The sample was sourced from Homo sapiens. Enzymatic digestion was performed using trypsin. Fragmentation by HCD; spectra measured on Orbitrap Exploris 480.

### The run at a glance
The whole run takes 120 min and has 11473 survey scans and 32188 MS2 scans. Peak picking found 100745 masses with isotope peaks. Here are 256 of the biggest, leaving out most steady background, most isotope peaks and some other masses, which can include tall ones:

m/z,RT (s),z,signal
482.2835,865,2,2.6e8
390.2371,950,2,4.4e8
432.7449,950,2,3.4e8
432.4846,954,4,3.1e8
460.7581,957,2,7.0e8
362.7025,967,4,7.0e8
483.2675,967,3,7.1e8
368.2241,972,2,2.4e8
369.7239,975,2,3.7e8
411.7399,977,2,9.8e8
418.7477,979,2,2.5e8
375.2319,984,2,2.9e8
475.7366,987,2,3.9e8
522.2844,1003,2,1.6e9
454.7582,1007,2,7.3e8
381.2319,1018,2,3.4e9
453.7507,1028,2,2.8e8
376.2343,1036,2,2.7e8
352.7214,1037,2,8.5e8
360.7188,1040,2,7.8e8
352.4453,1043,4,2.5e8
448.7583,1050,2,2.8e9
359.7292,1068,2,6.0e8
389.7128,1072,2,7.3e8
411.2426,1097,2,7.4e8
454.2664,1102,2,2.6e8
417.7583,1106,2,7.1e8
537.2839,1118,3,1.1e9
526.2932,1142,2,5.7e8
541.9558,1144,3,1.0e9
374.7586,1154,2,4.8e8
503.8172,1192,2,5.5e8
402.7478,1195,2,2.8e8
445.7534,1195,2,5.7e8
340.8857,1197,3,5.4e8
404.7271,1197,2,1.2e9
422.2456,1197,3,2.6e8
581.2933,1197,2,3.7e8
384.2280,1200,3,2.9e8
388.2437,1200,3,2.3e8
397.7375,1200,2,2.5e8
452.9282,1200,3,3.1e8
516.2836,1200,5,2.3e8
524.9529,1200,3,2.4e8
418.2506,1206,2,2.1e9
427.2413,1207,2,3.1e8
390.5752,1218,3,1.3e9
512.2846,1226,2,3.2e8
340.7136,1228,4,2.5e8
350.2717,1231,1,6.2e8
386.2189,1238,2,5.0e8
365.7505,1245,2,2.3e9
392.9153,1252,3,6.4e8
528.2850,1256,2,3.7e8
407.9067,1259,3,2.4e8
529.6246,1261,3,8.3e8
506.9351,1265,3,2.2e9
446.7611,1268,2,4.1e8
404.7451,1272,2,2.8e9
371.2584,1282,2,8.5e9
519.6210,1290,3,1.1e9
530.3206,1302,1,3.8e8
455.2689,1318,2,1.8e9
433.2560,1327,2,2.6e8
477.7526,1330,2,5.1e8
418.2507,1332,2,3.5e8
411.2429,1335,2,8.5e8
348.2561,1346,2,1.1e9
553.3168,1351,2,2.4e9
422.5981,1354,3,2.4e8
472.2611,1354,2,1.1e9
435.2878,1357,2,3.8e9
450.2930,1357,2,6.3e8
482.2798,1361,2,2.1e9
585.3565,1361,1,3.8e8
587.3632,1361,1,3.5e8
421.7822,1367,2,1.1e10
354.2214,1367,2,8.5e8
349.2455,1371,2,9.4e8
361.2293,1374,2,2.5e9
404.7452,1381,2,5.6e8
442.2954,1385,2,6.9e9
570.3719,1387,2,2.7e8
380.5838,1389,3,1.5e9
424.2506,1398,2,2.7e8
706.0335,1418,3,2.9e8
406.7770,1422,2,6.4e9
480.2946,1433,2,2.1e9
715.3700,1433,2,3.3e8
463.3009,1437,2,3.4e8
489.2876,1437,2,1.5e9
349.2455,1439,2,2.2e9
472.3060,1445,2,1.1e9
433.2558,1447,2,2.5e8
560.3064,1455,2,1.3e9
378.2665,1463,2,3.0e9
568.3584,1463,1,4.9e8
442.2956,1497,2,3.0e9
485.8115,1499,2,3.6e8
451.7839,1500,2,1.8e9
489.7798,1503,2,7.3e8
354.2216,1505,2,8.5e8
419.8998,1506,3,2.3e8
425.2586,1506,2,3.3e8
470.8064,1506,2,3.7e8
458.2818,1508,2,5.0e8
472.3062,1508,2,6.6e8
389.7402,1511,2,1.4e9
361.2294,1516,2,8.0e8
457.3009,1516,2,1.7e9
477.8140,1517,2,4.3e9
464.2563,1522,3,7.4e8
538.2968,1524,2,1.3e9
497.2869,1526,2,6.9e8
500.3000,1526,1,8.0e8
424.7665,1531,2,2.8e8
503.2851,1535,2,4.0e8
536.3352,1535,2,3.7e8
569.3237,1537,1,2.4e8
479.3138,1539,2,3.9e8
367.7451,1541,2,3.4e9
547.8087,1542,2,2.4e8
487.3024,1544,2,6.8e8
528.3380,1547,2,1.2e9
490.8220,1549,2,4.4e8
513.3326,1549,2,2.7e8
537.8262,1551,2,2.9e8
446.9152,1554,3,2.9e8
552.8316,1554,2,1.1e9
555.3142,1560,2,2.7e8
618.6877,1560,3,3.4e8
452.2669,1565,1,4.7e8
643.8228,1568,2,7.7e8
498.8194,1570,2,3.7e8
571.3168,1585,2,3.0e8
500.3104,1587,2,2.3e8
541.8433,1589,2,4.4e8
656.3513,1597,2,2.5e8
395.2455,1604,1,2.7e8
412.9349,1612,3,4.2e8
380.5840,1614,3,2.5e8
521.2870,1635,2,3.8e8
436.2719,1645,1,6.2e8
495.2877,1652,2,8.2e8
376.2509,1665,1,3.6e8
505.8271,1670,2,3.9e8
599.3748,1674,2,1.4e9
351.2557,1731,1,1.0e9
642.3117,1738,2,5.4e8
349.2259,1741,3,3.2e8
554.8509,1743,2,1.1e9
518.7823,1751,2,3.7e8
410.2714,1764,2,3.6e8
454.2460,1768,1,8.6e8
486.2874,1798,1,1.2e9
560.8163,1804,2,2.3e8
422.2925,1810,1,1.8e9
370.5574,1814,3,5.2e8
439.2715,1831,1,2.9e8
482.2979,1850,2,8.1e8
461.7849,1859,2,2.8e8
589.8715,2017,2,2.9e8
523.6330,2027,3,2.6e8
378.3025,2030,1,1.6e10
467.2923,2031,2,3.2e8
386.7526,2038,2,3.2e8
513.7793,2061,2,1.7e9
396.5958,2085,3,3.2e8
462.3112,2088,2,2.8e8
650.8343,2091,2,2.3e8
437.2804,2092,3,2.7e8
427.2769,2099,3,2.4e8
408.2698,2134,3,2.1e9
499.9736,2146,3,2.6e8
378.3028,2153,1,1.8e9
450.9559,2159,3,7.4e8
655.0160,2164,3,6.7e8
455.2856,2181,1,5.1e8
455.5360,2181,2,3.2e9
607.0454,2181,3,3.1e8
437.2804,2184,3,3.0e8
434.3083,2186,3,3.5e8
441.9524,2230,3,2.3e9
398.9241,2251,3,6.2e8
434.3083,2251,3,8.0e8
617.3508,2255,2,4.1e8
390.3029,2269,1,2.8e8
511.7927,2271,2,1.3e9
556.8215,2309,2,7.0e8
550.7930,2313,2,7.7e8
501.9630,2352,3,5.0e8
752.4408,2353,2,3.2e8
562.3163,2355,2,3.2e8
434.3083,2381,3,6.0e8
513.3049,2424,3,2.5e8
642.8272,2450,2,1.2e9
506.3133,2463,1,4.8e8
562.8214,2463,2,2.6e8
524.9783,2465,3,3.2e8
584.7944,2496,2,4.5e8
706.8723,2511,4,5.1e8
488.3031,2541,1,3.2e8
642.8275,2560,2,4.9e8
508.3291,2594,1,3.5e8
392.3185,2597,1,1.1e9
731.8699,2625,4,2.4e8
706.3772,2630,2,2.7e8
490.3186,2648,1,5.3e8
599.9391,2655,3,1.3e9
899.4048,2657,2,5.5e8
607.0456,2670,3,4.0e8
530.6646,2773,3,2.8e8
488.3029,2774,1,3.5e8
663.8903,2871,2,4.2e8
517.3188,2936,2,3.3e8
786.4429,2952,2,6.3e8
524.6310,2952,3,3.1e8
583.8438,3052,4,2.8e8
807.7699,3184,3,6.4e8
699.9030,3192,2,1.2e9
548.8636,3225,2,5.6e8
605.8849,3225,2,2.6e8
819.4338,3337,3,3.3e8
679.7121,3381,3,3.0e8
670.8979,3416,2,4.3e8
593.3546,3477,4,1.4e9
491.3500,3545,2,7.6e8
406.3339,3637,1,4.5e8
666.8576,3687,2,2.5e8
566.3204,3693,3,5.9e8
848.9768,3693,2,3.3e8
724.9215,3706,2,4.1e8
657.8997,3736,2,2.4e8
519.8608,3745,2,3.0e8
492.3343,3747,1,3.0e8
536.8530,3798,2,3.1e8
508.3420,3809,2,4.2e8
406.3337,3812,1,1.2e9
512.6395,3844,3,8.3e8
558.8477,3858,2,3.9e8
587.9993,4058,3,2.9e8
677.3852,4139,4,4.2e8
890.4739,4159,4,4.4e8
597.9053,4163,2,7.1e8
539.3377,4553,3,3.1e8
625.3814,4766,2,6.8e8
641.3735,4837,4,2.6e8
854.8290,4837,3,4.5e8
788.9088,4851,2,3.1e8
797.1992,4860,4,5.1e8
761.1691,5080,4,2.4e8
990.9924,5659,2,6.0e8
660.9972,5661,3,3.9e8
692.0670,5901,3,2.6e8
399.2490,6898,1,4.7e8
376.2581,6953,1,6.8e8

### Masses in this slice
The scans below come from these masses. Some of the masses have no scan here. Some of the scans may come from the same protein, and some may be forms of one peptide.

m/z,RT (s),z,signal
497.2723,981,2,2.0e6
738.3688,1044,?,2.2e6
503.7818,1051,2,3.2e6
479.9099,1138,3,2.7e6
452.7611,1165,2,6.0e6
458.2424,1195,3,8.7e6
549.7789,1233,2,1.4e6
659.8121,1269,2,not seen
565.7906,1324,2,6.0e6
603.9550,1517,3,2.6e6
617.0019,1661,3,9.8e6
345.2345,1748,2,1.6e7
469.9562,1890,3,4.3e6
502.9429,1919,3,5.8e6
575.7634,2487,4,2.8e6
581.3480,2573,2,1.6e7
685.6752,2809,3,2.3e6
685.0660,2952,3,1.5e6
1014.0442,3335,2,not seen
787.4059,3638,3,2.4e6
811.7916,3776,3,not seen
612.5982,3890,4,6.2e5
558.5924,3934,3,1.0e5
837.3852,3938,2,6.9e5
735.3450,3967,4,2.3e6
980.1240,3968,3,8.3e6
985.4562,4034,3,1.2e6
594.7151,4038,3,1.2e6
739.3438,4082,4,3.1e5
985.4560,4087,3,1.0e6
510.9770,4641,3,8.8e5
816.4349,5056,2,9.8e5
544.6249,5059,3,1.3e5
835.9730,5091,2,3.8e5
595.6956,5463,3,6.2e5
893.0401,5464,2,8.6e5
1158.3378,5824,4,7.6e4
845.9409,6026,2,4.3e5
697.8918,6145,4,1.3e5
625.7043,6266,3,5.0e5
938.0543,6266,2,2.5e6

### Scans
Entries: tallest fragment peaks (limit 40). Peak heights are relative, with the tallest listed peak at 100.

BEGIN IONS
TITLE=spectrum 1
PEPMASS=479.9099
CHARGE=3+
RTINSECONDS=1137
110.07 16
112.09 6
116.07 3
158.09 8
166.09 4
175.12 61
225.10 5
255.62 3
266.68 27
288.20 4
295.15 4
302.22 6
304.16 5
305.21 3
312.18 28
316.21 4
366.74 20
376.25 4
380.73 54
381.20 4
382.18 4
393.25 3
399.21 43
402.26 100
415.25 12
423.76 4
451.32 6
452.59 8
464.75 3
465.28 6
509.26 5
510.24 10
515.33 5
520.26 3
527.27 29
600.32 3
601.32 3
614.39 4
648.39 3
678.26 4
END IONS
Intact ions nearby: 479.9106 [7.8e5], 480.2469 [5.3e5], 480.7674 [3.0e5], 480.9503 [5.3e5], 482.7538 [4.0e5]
Leading candidate: (+304.21)-ARVEC(+47.98)QSHR 0.90
Labelled peaks: y1 at 175.12 | b4++ at 380.73 | y3 at 399.21 | y4 at 527.27 | y2 at 312.18 | b2++ at 266.68 | imm(H) at 110.07 | y4-NH3 at 510.24 | y1-NH3 at 158.09 | imm(R-NH3) at 112.09 | y4-H2O at 509.26 | internal SH at 225.10 | b2-NH3 at 515.33 | b3++ at 316.21 | y3-H2O at 381.20 | y5 at 678.26 | y2-NH3 at 295.15 | y3-NH3 at 382.18 | b1 at 376.25 | b3-NH3 at 614.39 | whole tag at 305.21 | y4-NH3++ at 255.62 | b6++ at 520.26

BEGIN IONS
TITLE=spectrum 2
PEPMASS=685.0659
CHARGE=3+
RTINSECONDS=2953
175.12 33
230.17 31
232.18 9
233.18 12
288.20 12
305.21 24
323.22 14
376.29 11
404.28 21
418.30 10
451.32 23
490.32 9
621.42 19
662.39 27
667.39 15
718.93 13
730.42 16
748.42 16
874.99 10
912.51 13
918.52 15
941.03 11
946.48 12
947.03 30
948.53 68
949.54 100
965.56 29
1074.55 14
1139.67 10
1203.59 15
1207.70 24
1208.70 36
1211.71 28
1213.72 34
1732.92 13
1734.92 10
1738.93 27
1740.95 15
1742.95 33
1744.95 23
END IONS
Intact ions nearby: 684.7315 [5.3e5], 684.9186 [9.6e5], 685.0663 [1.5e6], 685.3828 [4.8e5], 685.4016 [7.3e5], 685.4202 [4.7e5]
Leading candidate: (+304.21)-LK(+304.21)Q(+0.98)QSELQSQVR 0.99
Labelled peaks: y1 at 175.12 | b6++ at 662.39 | whole tag at 305.21 | y6 at 730.42 | y10 at 1203.59 | y9 at 1074.55 | b7++ at 718.93 | y8 at 946.48 | b1 at 418.30 | b3++ at 490.32

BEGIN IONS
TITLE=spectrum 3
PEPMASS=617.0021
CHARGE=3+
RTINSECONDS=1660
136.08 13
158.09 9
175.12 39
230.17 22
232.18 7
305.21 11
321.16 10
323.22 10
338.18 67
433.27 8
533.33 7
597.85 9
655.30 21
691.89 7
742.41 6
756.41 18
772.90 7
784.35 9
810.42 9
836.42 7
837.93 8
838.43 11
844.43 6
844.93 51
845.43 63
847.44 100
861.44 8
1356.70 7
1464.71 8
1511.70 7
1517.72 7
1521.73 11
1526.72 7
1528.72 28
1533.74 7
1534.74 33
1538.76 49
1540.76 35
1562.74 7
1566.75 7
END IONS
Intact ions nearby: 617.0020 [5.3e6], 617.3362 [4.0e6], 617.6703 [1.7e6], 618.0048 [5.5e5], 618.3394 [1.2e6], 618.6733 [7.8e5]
Leading candidate: (+304.21)-QAK(+304.21)Q(+0.98)ESTEYR 0.95
Labelled peaks: y2 at 338.18 | y1 at 175.12 | y5 at 655.30 | b8++ at 756.41 | imm(Y) at 136.08 | whole tag at 305.21 | y2-NH3 at 321.16 | y1-NH3 at 158.09 | b5++ at 597.85 | y6 at 784.35 | b1 at 433.27 | b7++ at 691.89 | b4++ at 533.33

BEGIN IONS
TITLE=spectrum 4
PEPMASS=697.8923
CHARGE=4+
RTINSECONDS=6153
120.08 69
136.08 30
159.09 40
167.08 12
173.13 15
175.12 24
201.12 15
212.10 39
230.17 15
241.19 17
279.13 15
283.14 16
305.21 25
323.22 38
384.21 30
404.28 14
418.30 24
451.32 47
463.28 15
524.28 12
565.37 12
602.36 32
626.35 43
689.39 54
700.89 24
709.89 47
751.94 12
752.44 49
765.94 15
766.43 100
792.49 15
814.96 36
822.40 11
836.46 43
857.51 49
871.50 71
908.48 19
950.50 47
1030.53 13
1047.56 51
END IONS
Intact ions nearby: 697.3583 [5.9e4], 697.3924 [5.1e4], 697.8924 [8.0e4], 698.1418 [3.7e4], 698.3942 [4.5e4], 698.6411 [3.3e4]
Leading candidate: (+304.21)-LLEGEESRISLPLPNFSSLNLR 0.90
Labelled peaks: b11++ at 766.43 | b13++ at 871.50 | imm(F) at 120.08 | y6 at 689.39 | y9 at 1047.56 | b10++ at 709.89 | y8 at 950.50 | y7 at 836.46 | internal PN at 212.10 | b12++ at 814.96 | y5 at 602.36 | whole tag at 305.21 | y1 at 175.12 | b1 at 418.30 | b10-H2O++ at 700.89 | internal IS-CO at 173.13 | internal IS at 201.12 | y9-NH3 at 1030.53 | y9++ at 524.28

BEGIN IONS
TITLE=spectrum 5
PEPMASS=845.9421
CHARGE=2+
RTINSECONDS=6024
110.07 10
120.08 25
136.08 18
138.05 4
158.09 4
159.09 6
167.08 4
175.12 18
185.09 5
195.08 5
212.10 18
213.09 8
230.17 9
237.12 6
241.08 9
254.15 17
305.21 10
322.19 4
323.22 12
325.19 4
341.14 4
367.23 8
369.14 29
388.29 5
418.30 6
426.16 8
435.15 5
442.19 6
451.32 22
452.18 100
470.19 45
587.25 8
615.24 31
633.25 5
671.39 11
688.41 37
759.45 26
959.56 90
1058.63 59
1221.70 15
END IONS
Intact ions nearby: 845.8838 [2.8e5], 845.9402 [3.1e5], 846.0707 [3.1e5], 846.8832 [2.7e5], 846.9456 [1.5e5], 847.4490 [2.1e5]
Leading candidate: no peptide assigned

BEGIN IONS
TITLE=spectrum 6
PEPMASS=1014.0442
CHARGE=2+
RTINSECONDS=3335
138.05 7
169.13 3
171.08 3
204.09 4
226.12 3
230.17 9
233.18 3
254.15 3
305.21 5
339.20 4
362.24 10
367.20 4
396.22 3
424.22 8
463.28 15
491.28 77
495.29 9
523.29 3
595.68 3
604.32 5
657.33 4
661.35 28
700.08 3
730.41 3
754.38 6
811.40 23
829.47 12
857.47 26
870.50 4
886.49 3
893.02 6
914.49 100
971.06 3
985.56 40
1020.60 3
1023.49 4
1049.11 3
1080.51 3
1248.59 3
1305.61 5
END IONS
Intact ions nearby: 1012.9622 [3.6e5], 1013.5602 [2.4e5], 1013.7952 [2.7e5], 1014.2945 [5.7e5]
Leading candidate: unassigned

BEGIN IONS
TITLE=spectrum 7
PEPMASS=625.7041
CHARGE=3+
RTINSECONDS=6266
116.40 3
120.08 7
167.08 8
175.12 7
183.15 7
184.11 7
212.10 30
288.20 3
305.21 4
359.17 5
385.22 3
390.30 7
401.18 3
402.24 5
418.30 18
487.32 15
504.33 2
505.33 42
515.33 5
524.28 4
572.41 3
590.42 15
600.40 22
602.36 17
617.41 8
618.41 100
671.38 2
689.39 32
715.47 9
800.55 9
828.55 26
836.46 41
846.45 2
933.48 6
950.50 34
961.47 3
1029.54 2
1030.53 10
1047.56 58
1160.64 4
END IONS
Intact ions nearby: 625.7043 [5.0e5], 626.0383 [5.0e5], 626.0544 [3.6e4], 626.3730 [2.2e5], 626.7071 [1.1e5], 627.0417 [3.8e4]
Against scan 4, the neutral mass is about 913.45 Da lighter. Recurring here: that scan's b1, y1, y5, y6, y7, y8, y9 and y9++.
Leading candidate: (+304.21)-ISLPLPNFSSLNLR 0.99
Labelled peaks: b3 at 618.41 | y9 at 1047.56 | b2 at 505.33 | y7 at 836.46 | y8 at 950.50 | y6 at 689.39 | internal PN at 212.10 | b5 at 828.55 | b3-H2O at 600.40 | b1 at 418.30 | y5 at 602.36 | b2-H2O at 487.32 | a3 at 590.42 | y9-NH3 at 1030.53 | a5 at 800.55 | b4 at 715.47 | y1 at 175.12 | internal PN-CO at 184.11 | imm(F) at 120.08 | a1 at 390.30 | y8-NH3 at 933.48 | internal PNF at 359.17 | y4 at 515.33 | y3 at 402.24 | whole tag at 305.21 | y10 at 1160.64 | y9++ at 524.28 | y3-NH3 at 385.22 | y2 at 288.20 | y9-H2O at 1029.54 | y6-H2O at 671.38

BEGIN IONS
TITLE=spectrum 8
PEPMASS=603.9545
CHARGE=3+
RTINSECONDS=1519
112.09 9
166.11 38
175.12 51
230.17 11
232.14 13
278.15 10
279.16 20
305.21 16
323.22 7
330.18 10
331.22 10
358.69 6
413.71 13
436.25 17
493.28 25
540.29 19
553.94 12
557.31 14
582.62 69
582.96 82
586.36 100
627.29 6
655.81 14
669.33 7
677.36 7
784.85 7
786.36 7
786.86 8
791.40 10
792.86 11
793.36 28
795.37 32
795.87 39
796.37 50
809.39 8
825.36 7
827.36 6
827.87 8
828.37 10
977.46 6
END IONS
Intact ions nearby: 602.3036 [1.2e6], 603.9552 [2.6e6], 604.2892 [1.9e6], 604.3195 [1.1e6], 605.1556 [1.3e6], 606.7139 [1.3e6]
Leading candidate: (+304.21)-MGPSGGEGM(+15.99)EPERR 0.99
Labelled peaks: parent-CH4SO+++ iso1 at 582.96 | parent-CH4SO+++ at 582.62 | y1 at 175.12 | y2++ at 166.11 | b2 at 493.28 | y4++ at 279.16 | y4-NH3 at 540.29 | b1 at 436.25 | whole tag at 305.21 | y4 at 557.31 | y2 at 331.22 | b6 at 791.40 | imm(R-NH3) at 112.09 | y5-NH3 at 669.33 | b4 at 677.36 | b8 at 977.46

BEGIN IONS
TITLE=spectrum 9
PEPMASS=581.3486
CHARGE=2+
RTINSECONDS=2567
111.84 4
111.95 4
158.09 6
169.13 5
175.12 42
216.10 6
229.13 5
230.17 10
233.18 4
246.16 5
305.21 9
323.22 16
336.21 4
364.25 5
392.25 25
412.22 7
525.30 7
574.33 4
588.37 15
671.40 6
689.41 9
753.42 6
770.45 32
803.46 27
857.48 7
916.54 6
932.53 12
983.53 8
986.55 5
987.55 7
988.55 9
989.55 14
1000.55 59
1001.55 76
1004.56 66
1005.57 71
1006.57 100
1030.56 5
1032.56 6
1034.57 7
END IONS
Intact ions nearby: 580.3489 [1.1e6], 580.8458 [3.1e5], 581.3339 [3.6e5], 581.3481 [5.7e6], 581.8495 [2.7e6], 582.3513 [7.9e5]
Leading candidate: (+304.21)-SPVTNIAR 0.99
Labelled peaks: y1 at 175.12 | y7 at 770.45 | b5 at 803.46 | b1 at 392.25 | b3 at 588.37 | whole tag at 305.21 | b4 at 689.41 | internal PVTN at 412.22 | internal PVTNI at 525.30 | b6 at 916.54 | y1-NH3 at 158.09 | y7-NH3 at 753.42 | b4-H2O at 671.40 | y2-NH3 at 229.13 | y2 at 246.16 | a1 at 364.25 | y5 at 574.33

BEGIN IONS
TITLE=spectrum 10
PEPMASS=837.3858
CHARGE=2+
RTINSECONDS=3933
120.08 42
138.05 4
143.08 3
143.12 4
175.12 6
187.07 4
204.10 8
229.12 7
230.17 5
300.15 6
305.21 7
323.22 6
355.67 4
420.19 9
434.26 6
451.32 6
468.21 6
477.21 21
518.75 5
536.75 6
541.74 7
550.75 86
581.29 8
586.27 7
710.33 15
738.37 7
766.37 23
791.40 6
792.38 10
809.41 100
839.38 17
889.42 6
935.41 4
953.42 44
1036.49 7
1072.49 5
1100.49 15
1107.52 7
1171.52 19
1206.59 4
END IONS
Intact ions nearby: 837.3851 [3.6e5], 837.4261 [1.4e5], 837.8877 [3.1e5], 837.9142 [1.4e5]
Leading candidate: (+304.21)-EM(+15.99)EENFAVEAAN 0.99
Labelled peaks: b5 at 953.42 | imm(F) at 120.08 | b7 at 1171.52 | b4 at 839.38 | b6 at 1100.49 | b3 at 710.33 | b2 at 581.29 | y2 at 204.10 | b6-CH4SO at 1036.49 | b7-CH4SO at 1107.52 | whole tag at 305.21 | internal AVE at 300.15 | b5-CH4SO at 889.42 | b1 at 434.26 | a6 at 1072.49 | y2-NH3 at 187.07 | b8-CH4SO at 1206.59 | b5-H2O at 935.41

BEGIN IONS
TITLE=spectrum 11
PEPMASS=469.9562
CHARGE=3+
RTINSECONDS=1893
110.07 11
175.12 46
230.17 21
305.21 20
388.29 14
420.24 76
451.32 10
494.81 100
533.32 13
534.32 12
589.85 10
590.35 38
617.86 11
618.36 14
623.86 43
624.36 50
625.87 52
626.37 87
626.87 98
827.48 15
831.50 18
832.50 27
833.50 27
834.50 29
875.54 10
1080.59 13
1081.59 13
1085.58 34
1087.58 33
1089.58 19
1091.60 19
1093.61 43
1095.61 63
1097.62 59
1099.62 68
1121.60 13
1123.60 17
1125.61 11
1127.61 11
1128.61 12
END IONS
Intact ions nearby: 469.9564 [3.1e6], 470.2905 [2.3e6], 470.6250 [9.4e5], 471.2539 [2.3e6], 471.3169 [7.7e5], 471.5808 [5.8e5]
Leading candidate: (+304.21)-DIGPNK(+304.21)R 0.95
Labelled peaks: y6++ at 494.81 | b1 at 420.24 | y1 at 175.12 | b3 at 590.35 | whole tag at 305.21 | b2 at 533.32 | y5 at 875.54

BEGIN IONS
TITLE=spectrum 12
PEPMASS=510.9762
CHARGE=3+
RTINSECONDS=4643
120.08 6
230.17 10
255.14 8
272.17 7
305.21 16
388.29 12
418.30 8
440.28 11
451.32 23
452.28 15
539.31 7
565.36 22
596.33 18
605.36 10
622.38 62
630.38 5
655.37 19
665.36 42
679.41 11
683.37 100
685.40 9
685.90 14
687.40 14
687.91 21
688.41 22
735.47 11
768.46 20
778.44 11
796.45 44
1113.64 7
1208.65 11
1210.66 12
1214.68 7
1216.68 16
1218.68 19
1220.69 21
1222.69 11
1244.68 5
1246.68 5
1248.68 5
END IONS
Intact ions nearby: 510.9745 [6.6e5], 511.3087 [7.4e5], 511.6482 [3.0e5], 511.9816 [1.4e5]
Leading candidate: (+304.21)-FSGSILGNK(+304.21) 0.50; alternatively (+304.21)-FSGSLIGNK(+304.21) 0.50
Labelled peaks, assuming the first: b4 at 683.37 | y3 at 622.38 | b5 at 796.45 | b4-H2O at 665.36 | y1 at 451.32 | y2 at 565.36 | a5 at 768.46 | a4 at 655.37 | b3 at 596.33 | whole tag at 305.21 | b1 at 452.28 | b5-H2O at 778.44 | y4 at 735.47 | y3-NH3 at 605.36 | b2 at 539.31 | imm(F) at 120.08

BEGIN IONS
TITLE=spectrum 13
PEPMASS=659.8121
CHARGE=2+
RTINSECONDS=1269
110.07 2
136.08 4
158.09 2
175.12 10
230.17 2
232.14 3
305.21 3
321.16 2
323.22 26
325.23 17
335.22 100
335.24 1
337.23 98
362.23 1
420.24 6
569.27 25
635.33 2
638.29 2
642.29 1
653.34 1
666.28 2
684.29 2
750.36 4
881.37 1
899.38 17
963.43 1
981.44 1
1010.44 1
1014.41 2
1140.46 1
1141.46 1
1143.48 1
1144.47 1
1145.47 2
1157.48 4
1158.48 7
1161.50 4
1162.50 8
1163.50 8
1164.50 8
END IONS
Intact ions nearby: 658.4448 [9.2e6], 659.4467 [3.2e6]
Leading candidate: (+304.21)-DSQDGSSYR 0.99
Labelled peaks: y5 at 569.27 | y8 at 899.38 | y1 at 175.12 | b1 at 420.24 | b4 at 750.36 | imm(Y) at 136.08 | whole tag at 305.21 | y2-NH3 at 321.16 | y6 at 684.29 | y1-NH3 at 158.09 | b3 at 635.33 | y6-H2O at 666.28 | b7-H2O at 963.43 | b7 at 981.44 | y8-H2O at 881.37

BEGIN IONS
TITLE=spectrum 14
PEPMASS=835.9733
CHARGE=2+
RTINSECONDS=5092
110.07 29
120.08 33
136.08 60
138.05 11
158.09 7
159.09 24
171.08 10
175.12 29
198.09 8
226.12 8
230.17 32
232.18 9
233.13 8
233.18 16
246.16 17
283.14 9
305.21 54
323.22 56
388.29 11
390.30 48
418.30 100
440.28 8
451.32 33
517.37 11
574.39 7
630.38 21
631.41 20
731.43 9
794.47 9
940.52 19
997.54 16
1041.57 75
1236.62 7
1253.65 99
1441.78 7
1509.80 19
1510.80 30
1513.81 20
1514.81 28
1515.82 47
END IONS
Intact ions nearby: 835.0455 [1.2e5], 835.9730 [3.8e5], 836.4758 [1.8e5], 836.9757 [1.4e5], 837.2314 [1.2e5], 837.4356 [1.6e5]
Leading candidate: (+304.21)-LPDTPQGLLGEAR 0.90
Labelled peaks: b1 at 418.30 | y12 at 1253.65 | y10 at 1041.57 | whole tag at 305.21 | a1 at 390.30 | y1 at 175.12 | b3 at 630.38 | y9 at 940.52 | y2 at 246.16 | internal PQG at 283.14 | b4 at 731.43 | internal PQ at 226.12 | y1-NH3 at 158.09 | y12-NH3 at 1236.62

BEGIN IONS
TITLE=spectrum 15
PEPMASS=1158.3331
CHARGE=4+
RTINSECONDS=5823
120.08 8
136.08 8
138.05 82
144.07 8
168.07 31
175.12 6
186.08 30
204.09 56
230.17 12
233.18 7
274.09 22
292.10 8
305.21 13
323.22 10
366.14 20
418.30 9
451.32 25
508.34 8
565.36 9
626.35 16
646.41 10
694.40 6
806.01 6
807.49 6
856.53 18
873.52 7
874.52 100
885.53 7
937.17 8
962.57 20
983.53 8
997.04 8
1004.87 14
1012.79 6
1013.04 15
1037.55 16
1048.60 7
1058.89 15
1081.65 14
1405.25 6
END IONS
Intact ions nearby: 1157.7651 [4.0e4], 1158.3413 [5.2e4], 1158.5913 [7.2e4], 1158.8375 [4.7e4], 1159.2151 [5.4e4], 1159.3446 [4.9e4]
Leading candidate: no reliable match

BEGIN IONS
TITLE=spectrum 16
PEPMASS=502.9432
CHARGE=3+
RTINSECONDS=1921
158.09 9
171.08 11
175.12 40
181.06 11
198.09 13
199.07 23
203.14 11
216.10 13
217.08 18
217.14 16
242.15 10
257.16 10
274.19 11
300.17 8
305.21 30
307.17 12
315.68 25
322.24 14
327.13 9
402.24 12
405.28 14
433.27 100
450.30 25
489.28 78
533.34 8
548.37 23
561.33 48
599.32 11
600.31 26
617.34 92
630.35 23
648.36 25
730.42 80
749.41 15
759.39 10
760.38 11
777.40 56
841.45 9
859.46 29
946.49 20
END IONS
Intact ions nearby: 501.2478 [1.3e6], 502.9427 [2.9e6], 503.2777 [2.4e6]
Compared with scan 2, the neutral mass is about 546.37 Da lighter. Shared peaks include that scan's y1, y6 and y8.
Leading candidate: (+304.21)-QQSELQSQVR 0.99
Labelled peaks: b1 at 433.27 | y5 at 617.34 | y6 at 730.42 | y4 at 489.28 | b4 at 777.40 | b2 at 561.33 | y1 at 175.12 | whole tag at 305.21 | y7 at 859.46 | y5-NH3 at 600.31 | b3 at 648.36 | b3-H2O at 630.35 | internal SE-H2O at 199.07 | y8 at 946.49 | internal SE at 217.08 | a4 at 749.41 | a1 at 405.28 | internal QS-H2O at 198.09 | internal QS at 216.10 | y3 at 402.24 | y2 at 274.19 | b4-NH3 at 760.38 | y5-H2O at 599.32 | y2-NH3 at 257.16 | b4-H2O at 759.39 | internal LQ at 242.15 | y7-H2O at 841.45 | y1-NH3 at 158.09 | y5-H2O++ at 300.17 | a2 at 533.34

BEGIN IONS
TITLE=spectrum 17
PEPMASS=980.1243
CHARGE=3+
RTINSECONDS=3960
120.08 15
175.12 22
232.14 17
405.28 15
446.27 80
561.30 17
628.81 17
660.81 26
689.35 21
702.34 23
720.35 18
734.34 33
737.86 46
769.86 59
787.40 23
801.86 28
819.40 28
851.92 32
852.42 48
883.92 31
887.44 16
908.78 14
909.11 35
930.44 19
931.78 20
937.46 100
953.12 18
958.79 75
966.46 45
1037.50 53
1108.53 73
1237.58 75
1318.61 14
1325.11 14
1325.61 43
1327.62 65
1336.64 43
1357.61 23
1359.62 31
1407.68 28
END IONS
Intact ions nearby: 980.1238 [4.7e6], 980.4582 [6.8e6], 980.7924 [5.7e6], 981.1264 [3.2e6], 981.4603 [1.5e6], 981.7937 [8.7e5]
Leading candidate: (+304.21)-QM(+15.99)REM(+15.99)EENFAVEAANYQDTIGR 0.99
Labelled peaks: y4 at 446.27 | parent-CH4SO+++ at 958.79 | y11 at 1237.58 | y10 at 1108.53 | y9 at 1037.50 | y7 at 852.42 | y8 at 966.46 | y12 at 1336.64 | y13 at 1407.68 | b10++ at 801.86 | y1 at 175.12 | y6 at 689.35 | y2 at 232.14 | y5 at 561.30 | a1 at 405.28 | imm(F) at 120.08

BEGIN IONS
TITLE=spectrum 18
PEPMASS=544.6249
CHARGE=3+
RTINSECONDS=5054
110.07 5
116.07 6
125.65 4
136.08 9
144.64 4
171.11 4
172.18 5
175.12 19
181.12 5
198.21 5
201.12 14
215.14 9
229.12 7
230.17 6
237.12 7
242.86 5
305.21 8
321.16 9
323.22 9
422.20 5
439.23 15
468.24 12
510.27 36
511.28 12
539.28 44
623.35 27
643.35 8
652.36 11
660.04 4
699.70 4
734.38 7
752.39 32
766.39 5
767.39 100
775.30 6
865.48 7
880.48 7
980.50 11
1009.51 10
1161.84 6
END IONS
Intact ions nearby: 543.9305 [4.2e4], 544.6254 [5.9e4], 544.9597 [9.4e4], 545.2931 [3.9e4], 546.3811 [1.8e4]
Leading candidate: (+304.21)-M(+31.99)ALDIEIATYR 0.90
Labelled peaks: b4 at 767.39 | b2 at 539.28 | y4 at 510.27 | y6 at 752.39 | y5 at 623.35 | y1 at 175.12 | y3 at 439.23 | internal LD-CO at 201.12 | a2 at 511.28 | b1 at 468.24 | b3 at 652.36 | y8 at 980.50 | b6 at 1009.51 | imm(Y) at 136.08 | y2-NH3 at 321.16 | whole tag at 305.21 | internal LD at 229.12 | b5 at 880.48 | y7 at 865.48 | y6-H2O at 734.38 | y3-NH3 at 422.20

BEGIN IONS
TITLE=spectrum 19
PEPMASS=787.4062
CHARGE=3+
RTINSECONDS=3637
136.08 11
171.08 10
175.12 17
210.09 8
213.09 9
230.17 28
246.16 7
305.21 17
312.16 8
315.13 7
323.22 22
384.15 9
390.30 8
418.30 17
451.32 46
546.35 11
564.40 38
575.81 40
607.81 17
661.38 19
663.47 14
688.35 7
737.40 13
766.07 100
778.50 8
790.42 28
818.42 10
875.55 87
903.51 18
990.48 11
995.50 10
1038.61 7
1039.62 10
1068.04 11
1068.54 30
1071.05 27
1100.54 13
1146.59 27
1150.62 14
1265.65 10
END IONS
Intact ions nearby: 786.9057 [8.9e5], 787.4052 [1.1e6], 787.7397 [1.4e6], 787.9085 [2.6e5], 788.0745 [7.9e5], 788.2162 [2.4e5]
Leading candidate: (+304.21)-LQDEIQN(+0.98)M(+15.99)K(+304.21)EEMAR 0.50; alternatively (+304.21)-LQDEIQN(+0.98)MK(+304.21)EEM(+15.99)AR 0.40; alternatively (+304.21)-LQDEIQ(+0.98)NMK(+304.21)EEM(+15.99)AR 0.05
Labelled peaks, assuming the first: parent-CH4SO+++ at 766.07 | y7-CH4SO++ at 575.81 | b4 at 790.42 | b7 at 1146.59 | b3 at 661.38 | b5 at 903.51 | y1 at 175.12 | b1 at 418.30 | y7++ at 607.81 | whole tag at 305.21 | y7-CH4SO at 1150.62 | b2 at 546.35 | y8-CH4SO at 1265.65 | a1 at 390.30 | y2 at 246.16

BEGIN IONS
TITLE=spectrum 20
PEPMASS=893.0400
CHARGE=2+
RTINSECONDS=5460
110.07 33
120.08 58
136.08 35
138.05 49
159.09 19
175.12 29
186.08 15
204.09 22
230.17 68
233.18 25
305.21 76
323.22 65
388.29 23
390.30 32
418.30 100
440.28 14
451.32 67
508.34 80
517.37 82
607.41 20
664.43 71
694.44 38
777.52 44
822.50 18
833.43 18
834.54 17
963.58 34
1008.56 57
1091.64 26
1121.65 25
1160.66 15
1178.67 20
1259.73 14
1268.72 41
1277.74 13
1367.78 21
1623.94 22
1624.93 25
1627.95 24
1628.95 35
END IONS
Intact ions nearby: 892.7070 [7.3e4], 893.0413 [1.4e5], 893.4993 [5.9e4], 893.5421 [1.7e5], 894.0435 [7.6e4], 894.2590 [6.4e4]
Leading candidate: (+304.21)-LVFLGEQSVGK(+304.21) 0.99
Labelled peaks: b1 at 418.30 | b2 at 517.37 | y2 at 508.34 | whole tag at 305.21 | b3 at 664.43 | y1 at 451.32 | imm(F) at 120.08 | y7 at 1008.56 | b4 at 777.52 | y9 at 1268.72 | y4 at 694.44 | b6 at 963.58 | a1 at 390.30 | b7 at 1091.64 | y8 at 1121.65 | y10 at 1367.78 | b8 at 1178.67 | y3 at 607.41 | y5 at 822.50 | b5 at 834.54 | b8-H2O at 1160.66 | b9-H2O at 1259.73 | b9 at 1277.74

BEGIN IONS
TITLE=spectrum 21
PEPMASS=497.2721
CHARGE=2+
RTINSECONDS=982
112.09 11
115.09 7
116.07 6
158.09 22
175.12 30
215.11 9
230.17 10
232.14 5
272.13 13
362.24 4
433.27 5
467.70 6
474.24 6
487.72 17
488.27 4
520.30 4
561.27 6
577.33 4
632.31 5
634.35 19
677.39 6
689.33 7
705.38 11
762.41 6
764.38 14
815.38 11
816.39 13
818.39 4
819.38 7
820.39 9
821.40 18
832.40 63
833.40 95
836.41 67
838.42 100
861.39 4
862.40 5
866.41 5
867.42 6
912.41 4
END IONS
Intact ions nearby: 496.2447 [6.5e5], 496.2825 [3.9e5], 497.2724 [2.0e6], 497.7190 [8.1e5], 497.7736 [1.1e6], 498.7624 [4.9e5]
Leading candidate: (+304.21)-GASGGAGGR 0.99
Labelled peaks: y1 at 175.12 | y1-NH3 at 158.09 | b5 at 634.35 | y3-NH3 at 272.13 | b6 at 705.38 | imm(R-NH3) at 112.09 | y2-NH3 at 215.11 | y7 at 561.27 | a6 at 677.39 | y6 at 474.24 | b2 at 433.27 | y8 at 632.31 | y2 at 232.14 | parent-H2O++ at 488.27 | b4 at 577.33 | b3 at 520.30 | b1 at 362.24

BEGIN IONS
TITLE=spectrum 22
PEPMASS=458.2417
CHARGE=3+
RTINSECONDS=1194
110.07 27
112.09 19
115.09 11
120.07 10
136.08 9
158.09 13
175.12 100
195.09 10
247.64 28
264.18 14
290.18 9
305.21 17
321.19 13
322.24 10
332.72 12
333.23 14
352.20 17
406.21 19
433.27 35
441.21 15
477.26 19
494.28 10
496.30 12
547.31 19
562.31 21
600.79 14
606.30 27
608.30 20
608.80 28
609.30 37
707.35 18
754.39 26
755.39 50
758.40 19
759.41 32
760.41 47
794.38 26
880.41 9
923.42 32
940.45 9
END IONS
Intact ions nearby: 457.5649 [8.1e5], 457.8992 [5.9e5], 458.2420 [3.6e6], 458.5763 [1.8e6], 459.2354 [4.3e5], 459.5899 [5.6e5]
Leading candidate: (+304.21)-QESTEYRR 0.98
Labelled peaks: y1 at 175.12 | b1 at 433.27 | y7-NH3 at 923.42 | y3++ at 247.64 | y4-NH3 at 606.30 | y6-NH3 at 794.38 | b2 at 562.31 | y3-NH3 at 477.26 | y6++ at 406.21 | imm(R-NH3) at 112.09 | y5-NH3 at 707.35 | whole tag at 305.21 | y1-NH3 at 158.09 | y3 at 494.28 | imm(Y) at 136.08 | y7 at 940.45

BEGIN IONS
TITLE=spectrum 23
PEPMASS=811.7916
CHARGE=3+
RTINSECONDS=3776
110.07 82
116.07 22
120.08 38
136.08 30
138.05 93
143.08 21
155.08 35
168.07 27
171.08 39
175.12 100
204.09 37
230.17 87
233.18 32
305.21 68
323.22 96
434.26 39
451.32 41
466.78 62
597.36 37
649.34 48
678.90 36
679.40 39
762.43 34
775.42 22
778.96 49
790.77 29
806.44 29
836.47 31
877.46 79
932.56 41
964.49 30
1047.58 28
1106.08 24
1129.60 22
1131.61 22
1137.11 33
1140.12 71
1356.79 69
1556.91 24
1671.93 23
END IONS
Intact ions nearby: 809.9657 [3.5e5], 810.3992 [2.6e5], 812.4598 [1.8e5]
Leading candidate: (+304.21)-ETNLDSLPLVDTHSK(+304.21)R 0.99
Labelled peaks: y1 at 175.12 | imm(H) at 110.07 | b5 at 877.46 | y9 at 1356.79 | whole tag at 305.21 | y5++ at 466.78 | y11++ at 778.96 | b3 at 649.34 | y5 at 932.56 | b1 at 434.26 | y9++ iso1 at 679.40 | y9++ at 678.90 | b4 at 762.43 | y12++ at 836.47 | b6 at 964.49 | y6 at 1047.58 | y11 at 1556.91 | y12 at 1671.93

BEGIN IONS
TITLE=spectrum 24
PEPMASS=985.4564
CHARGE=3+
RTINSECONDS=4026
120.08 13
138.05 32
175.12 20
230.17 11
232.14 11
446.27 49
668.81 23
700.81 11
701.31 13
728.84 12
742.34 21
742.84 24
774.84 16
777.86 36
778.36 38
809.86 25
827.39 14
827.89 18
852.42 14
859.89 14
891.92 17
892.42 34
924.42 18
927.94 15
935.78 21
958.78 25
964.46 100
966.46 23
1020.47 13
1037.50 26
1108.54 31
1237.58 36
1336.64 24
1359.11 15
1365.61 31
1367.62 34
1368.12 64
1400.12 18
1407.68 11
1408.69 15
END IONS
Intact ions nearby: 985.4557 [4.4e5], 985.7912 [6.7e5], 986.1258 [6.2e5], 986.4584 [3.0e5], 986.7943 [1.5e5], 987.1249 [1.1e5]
Compared with scan 17, this peptide measures about 16.00 Da heavier. Recurring here: that scan's y4, y7, y8, y9, y10, y11, y12 and y13. Shifted by that mass, divided by the ion's charge: that scan's b10++ to 809.86.
Leading candidate: (+304.21)-QM(+31.99)REM(+15.99)EENFAVEAANYQDTIGR 0.80
Labelled peaks: y4 at 446.27 | y11 at 1237.58 | y10 at 1108.54 | y9 at 1037.50 | b10++ at 809.86 | y12 at 1336.64 | y8 at 966.46 | y1 at 175.12 | y13 iso1 at 1408.69 | y7 at 852.42 | y9-NH3 at 1020.47 | imm(F) at 120.08 | b8++ iso1 at 701.31 | y2 at 232.14 | b8++ at 700.81 | y13 at 1407.68

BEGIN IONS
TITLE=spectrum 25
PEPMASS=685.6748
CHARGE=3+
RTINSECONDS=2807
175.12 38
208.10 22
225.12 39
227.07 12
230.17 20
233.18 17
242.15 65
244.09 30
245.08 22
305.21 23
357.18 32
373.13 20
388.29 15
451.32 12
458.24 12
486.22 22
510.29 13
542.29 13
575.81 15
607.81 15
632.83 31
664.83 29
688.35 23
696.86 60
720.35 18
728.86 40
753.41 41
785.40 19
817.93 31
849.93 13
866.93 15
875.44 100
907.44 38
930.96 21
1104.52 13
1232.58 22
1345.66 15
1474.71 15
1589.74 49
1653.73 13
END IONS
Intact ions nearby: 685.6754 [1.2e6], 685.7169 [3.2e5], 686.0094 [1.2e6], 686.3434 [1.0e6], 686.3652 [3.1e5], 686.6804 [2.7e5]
Leading candidate: LQDEIQNMK(+304.21)EEM(+15.99)AR 0.90; alternatively LQDEIQNM(+15.99)K(+304.21)EEMAR 0.10
Labelled peaks, assuming the first: y12-CH4SO++ at 875.44 | b2 at 242.15 | y9-CH4SO++ at 696.86 | y10-CH4SO++ at 753.41 | y9++ at 728.86 | b2-NH3 at 225.12 | y1 at 175.12 | y12++ at 907.44 | b3 at 357.18 | y8-CH4SO++ at 632.83 | y11-CH4SO++ at 817.93 | y8++ at 664.83 | whole tag at 305.21 | b4 at 486.22 | internal QDE at 373.13 | y10++ at 785.40 | y9-NH3++ at 720.35 | y7-CH4SO++ at 575.81 | y7++ at 607.81 | y6-CH4SO++ at 510.29 | y6++ at 542.29 | y11++ at 849.93 | y4-CH4SO at 458.24

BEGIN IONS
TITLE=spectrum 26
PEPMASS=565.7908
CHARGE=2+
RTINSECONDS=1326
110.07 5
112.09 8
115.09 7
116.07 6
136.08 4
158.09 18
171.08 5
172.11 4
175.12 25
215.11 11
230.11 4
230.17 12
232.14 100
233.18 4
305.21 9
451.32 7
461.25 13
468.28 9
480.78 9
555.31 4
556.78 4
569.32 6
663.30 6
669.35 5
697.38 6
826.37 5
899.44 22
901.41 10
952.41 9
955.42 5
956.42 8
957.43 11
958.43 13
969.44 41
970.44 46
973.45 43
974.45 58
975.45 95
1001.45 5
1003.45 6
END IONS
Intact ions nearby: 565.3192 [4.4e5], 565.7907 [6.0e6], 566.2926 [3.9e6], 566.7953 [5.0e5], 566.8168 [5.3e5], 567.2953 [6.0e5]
Leading candidate: (+304.21)-YTQSN(+0.98)GR 0.99
Labelled peaks: y2 at 232.14 | y1 at 175.12 | b5 at 899.44 | y1-NH3 at 158.09 | y2-NH3 at 215.11 | b1 at 468.28 | whole tag at 305.21 | imm(R-NH3) at 112.09 | b2 at 569.32 | b3 at 697.38 | y6 at 663.30 | imm(Y) at 136.08 | parent-H2O++ at 556.78

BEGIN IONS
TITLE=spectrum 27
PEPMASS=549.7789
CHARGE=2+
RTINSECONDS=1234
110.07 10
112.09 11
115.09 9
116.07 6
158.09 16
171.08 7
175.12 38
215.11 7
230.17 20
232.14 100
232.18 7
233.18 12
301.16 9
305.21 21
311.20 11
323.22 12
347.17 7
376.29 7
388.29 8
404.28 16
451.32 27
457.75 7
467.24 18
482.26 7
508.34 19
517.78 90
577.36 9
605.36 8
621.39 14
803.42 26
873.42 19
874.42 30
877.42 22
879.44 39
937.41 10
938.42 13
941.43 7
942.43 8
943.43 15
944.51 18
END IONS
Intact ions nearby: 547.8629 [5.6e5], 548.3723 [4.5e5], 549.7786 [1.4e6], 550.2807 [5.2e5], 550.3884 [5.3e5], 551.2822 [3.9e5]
Leading candidate: (+304.21)-VSNM(+15.99)DGR 0.98
Labelled peaks: y2 at 232.14 | parent-CH4SO++ at 517.78 | y1 at 175.12 | b5-CH4SO at 803.42 | whole tag at 305.21 | y1-NH3 at 158.09 | b1 at 404.28 | imm(R-NH3) at 112.09 | a3 at 577.36 | b3 at 605.36 | y2-NH3 at 215.11 | a1 at 376.29 | y3 at 347.17

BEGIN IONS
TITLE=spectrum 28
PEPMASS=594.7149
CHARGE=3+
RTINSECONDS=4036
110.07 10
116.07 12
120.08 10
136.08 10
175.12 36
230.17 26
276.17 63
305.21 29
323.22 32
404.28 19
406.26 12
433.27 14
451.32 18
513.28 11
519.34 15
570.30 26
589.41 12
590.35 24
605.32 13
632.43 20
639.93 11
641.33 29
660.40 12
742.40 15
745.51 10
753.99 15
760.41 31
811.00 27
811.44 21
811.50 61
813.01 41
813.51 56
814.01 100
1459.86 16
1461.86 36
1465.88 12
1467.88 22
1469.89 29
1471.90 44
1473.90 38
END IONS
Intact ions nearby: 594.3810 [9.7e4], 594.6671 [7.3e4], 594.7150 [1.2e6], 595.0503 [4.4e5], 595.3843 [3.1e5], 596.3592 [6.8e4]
Leading candidate: (+304.21)-TLLIK(+304.21)TVETR 0.99
Labelled peaks: y2 at 276.17 | y1 at 175.12 | whole tag at 305.21 | b3 at 632.43 | b2 at 519.34 | b8++ at 753.99 | y5 at 605.32 | b1 at 406.26 | b5++ at 589.41 | b6++ at 639.93 | b4 at 745.51

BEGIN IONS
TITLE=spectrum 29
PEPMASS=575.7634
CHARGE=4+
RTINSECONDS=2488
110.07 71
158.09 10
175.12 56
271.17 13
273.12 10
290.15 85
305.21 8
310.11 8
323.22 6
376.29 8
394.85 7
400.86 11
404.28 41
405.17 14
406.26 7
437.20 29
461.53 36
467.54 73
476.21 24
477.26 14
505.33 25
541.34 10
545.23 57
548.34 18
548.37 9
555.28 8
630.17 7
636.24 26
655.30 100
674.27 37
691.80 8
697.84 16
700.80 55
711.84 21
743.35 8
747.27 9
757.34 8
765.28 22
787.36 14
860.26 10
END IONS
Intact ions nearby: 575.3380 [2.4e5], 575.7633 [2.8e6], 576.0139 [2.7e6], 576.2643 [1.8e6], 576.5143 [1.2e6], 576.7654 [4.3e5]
Leading candidate: none found

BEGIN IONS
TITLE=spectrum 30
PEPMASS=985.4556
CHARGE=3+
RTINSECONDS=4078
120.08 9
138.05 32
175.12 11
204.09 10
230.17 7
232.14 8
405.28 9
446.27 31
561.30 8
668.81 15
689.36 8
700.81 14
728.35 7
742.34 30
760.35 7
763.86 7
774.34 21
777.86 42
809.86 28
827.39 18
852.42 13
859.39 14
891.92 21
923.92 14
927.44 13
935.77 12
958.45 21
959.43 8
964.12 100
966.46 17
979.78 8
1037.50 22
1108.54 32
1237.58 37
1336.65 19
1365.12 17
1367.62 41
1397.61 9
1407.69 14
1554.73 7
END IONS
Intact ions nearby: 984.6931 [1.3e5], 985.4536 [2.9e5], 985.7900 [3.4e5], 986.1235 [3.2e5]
Compared with scan 17, this peptide measures about 15.99 Da heavier. The peaks in common include scan 17's y6, y7, y8, y9, y10, y11, y12 and y13. Moved by the same mass, divided by the ion's charge: that scan's b10++ to 809.86.
Leading candidate: (+304.21)-QM(+15.99)REM(+31.99)EENFAVEAANYQDTIGR 0.85
Labelled peaks: parent-CH4SO+++ at 964.12 | y11 at 1237.58 | y10 at 1108.54 | y4 at 446.27 | b10++ at 809.86 | y9 at 1037.50 | b9++ at 774.34 | y12 at 1336.65 | y8 at 966.46 | b11++ at 859.39 | b12++ at 923.92 | y13 at 1407.69 | b8++ at 700.81 | y7 at 852.42 | y1 at 175.12 | a1 at 405.28 | imm(F) at 120.08 | y5 at 561.30 | parent-NH3+++ at 979.78 | y6 at 689.36 | y2 at 232.14 | b13++ at 959.43

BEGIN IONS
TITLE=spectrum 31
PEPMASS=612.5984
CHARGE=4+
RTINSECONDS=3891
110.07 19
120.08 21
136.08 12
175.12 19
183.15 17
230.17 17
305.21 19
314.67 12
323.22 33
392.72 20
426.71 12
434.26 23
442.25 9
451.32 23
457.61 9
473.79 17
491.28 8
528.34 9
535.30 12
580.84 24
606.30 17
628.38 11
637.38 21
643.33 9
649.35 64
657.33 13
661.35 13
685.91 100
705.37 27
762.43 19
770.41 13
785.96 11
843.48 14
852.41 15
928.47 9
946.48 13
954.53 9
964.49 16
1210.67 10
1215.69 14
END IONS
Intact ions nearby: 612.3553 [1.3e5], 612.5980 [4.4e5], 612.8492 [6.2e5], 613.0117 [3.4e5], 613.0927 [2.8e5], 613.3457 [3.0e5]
Compared with scan 23, the neutral mass is about 14.01 Da heavier. The peaks in common include scan 23's b1, b3, b4, b6 and y1. Shifted by that mass, divided by the ion's charge: scan 23's y9++ to 685.91, y11++ to 785.96, y12++ to 843.48.
Leading candidate: (+304.21)-ETNLDSLPLVD(+14.02)THSK(+304.21)R 0.80
Labelled peaks: y9++ at 685.91 | b3 at 649.35 | y7++ at 580.84 | b1 at 434.26 | y8++ at 637.38 | y1 at 175.12 | imm(H) at 110.07 | whole tag at 305.21 | b4 at 762.43 | b6 at 964.49 | y12++ at 843.48 | b6-H2O at 946.48 | b2 at 535.30 | y11++ at 785.96 | y8-H2O++ at 628.38 | y9+++ at 457.61

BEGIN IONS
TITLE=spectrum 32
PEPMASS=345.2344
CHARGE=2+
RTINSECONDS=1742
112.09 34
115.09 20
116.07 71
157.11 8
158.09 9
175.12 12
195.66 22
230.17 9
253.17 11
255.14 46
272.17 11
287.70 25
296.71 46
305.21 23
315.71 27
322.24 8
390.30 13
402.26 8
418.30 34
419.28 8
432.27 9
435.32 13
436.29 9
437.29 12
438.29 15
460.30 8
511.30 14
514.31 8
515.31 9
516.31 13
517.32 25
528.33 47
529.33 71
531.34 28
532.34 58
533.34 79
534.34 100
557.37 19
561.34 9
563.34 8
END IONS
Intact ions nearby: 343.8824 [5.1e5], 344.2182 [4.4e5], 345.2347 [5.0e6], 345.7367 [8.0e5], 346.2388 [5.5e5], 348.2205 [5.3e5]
Leading candidate: not identified

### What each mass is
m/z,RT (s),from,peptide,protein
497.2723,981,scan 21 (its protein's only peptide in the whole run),(+304.21)-GASGGAGGR,TSC22D4 (rests on one peptide)
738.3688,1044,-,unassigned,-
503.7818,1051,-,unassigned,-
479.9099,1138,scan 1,(+304.21)-ARVEC(+47.98)QSHR,PSMA7
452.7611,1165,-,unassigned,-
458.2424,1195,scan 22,(+304.21)-QESTEYRR,VIM
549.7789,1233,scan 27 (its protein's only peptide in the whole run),(+304.21)-VSNM(+15.99)DGR,ABCD1 (rests on one peptide)
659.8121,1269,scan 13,(+304.21)-DSQDGSSYR,LASP1
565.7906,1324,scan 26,(+304.21)-YTQSN(+0.98)GR,PSMA7 (or a close relative)
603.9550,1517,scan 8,(+304.21)-MGPSGGEGM(+15.99)EPERR,LASP1
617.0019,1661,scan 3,(+304.21)-QAK(+304.21)Q(+0.98)ESTEYR,VIM
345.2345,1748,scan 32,unassigned,-
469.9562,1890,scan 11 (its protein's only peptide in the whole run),(+304.21)-DIGPNK(+304.21)R,HSPA2 (rests on one peptide)
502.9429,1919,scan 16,(+304.21)-QQSELQSQVR,LASP1
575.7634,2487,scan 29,unassigned,-
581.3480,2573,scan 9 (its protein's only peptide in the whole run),(+304.21)-SPVTNIAR,AP2M1 (rests on one peptide)
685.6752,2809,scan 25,LQDEIQNMK(+304.21)EEM(+15.99)AR (site uncertain),VIM
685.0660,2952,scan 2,(+304.21)-LK(+304.21)Q(+0.98)QSELQSQVR,LASP1
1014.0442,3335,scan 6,unassigned,-
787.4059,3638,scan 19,(+304.21)-LQDEIQN(+0.98)M(+15.99)K(+304.21)EEMAR (site uncertain),VIM
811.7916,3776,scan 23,(+304.21)-ETNLDSLPLVDTHSK(+304.21)R,VIM
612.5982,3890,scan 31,(+304.21)-ETNLDSLPLVD(+14.02)THSK(+304.21)R (uncertain),"VIM, if the peptide is right"
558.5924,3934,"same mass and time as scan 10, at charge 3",(+304.21)-EM(+15.99)EENFAVEAAN,VIM
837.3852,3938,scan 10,(+304.21)-EM(+15.99)EENFAVEAAN,VIM
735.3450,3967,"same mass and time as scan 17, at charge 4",(+304.21)-QM(+15.99)REM(+15.99)EENFAVEAANYQDTIGR,VIM
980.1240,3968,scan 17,(+304.21)-QM(+15.99)REM(+15.99)EENFAVEAANYQDTIGR,VIM
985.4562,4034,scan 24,(+304.21)-QM(+31.99)REM(+15.99)EENFAVEAANYQDTIGR (uncertain),"VIM, if the peptide is right"
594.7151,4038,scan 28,(+304.21)-TLLIK(+304.21)TVETR,VIM
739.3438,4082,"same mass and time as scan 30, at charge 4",(+304.21)-QM(+15.99)REM(+31.99)EENFAVEAANYQDTIGR,VIM
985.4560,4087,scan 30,(+304.21)-QM(+15.99)REM(+31.99)EENFAVEAANYQDTIGR,VIM
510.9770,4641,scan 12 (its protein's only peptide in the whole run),(+304.21)-FSGSILGNK(+304.21) (I or L uncertain),IGLV8-61 (rests on one peptide)
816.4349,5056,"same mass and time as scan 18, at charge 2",(+304.21)-M(+31.99)ALDIEIATYR,VIM (or a close relative)
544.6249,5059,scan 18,(+304.21)-M(+31.99)ALDIEIATYR,VIM (or a close relative)
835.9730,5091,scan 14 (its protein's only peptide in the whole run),(+304.21)-LPDTPQGLLGEAR,ENG (rests on one peptide)
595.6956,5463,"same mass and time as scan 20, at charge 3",(+304.21)-LVFLGEQSVGK(+304.21),RAB6A (or a close relative)
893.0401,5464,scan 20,(+304.21)-LVFLGEQSVGK(+304.21),RAB6A (or a close relative)
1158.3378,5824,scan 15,unassigned,-
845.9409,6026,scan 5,unassigned,-
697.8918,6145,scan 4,(+304.21)-LLEGEESRISLPLPNFSSLNLR,VIM
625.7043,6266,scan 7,(+304.21)-ISLPLPNFSSLNLR,VIM
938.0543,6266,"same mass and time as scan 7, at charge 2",(+304.21)-ISLPLPNFSSLNLR,VIM

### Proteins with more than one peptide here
- Scans 1 and 26: 2 peptides of Proteasome subunit alpha type-7 (PSMA7, O14818). These scans cover residues 87-95 and 118-124 of its 248 residues. 1 of the peptides could also come from a close relative.
- Scans 2, 8, 13 and 16: 4 peptides of LIM and SH3 domain protein 1 (LASP1, Q14847). These scans cover residues 74-85 and 131-153 of its 261 residues.
- Scans 3, 4, 7, 10, 17, 18, 19, 22, 23, 25, 28 and 30: 10 peptides of Vimentin (VIM, P08670). These scans cover residues 311-321, 343-378, 391-401 and 403-450 of its 466 residues. 1 of the peptides could also come from a close relative. Scans 24 and 31 may belong here too.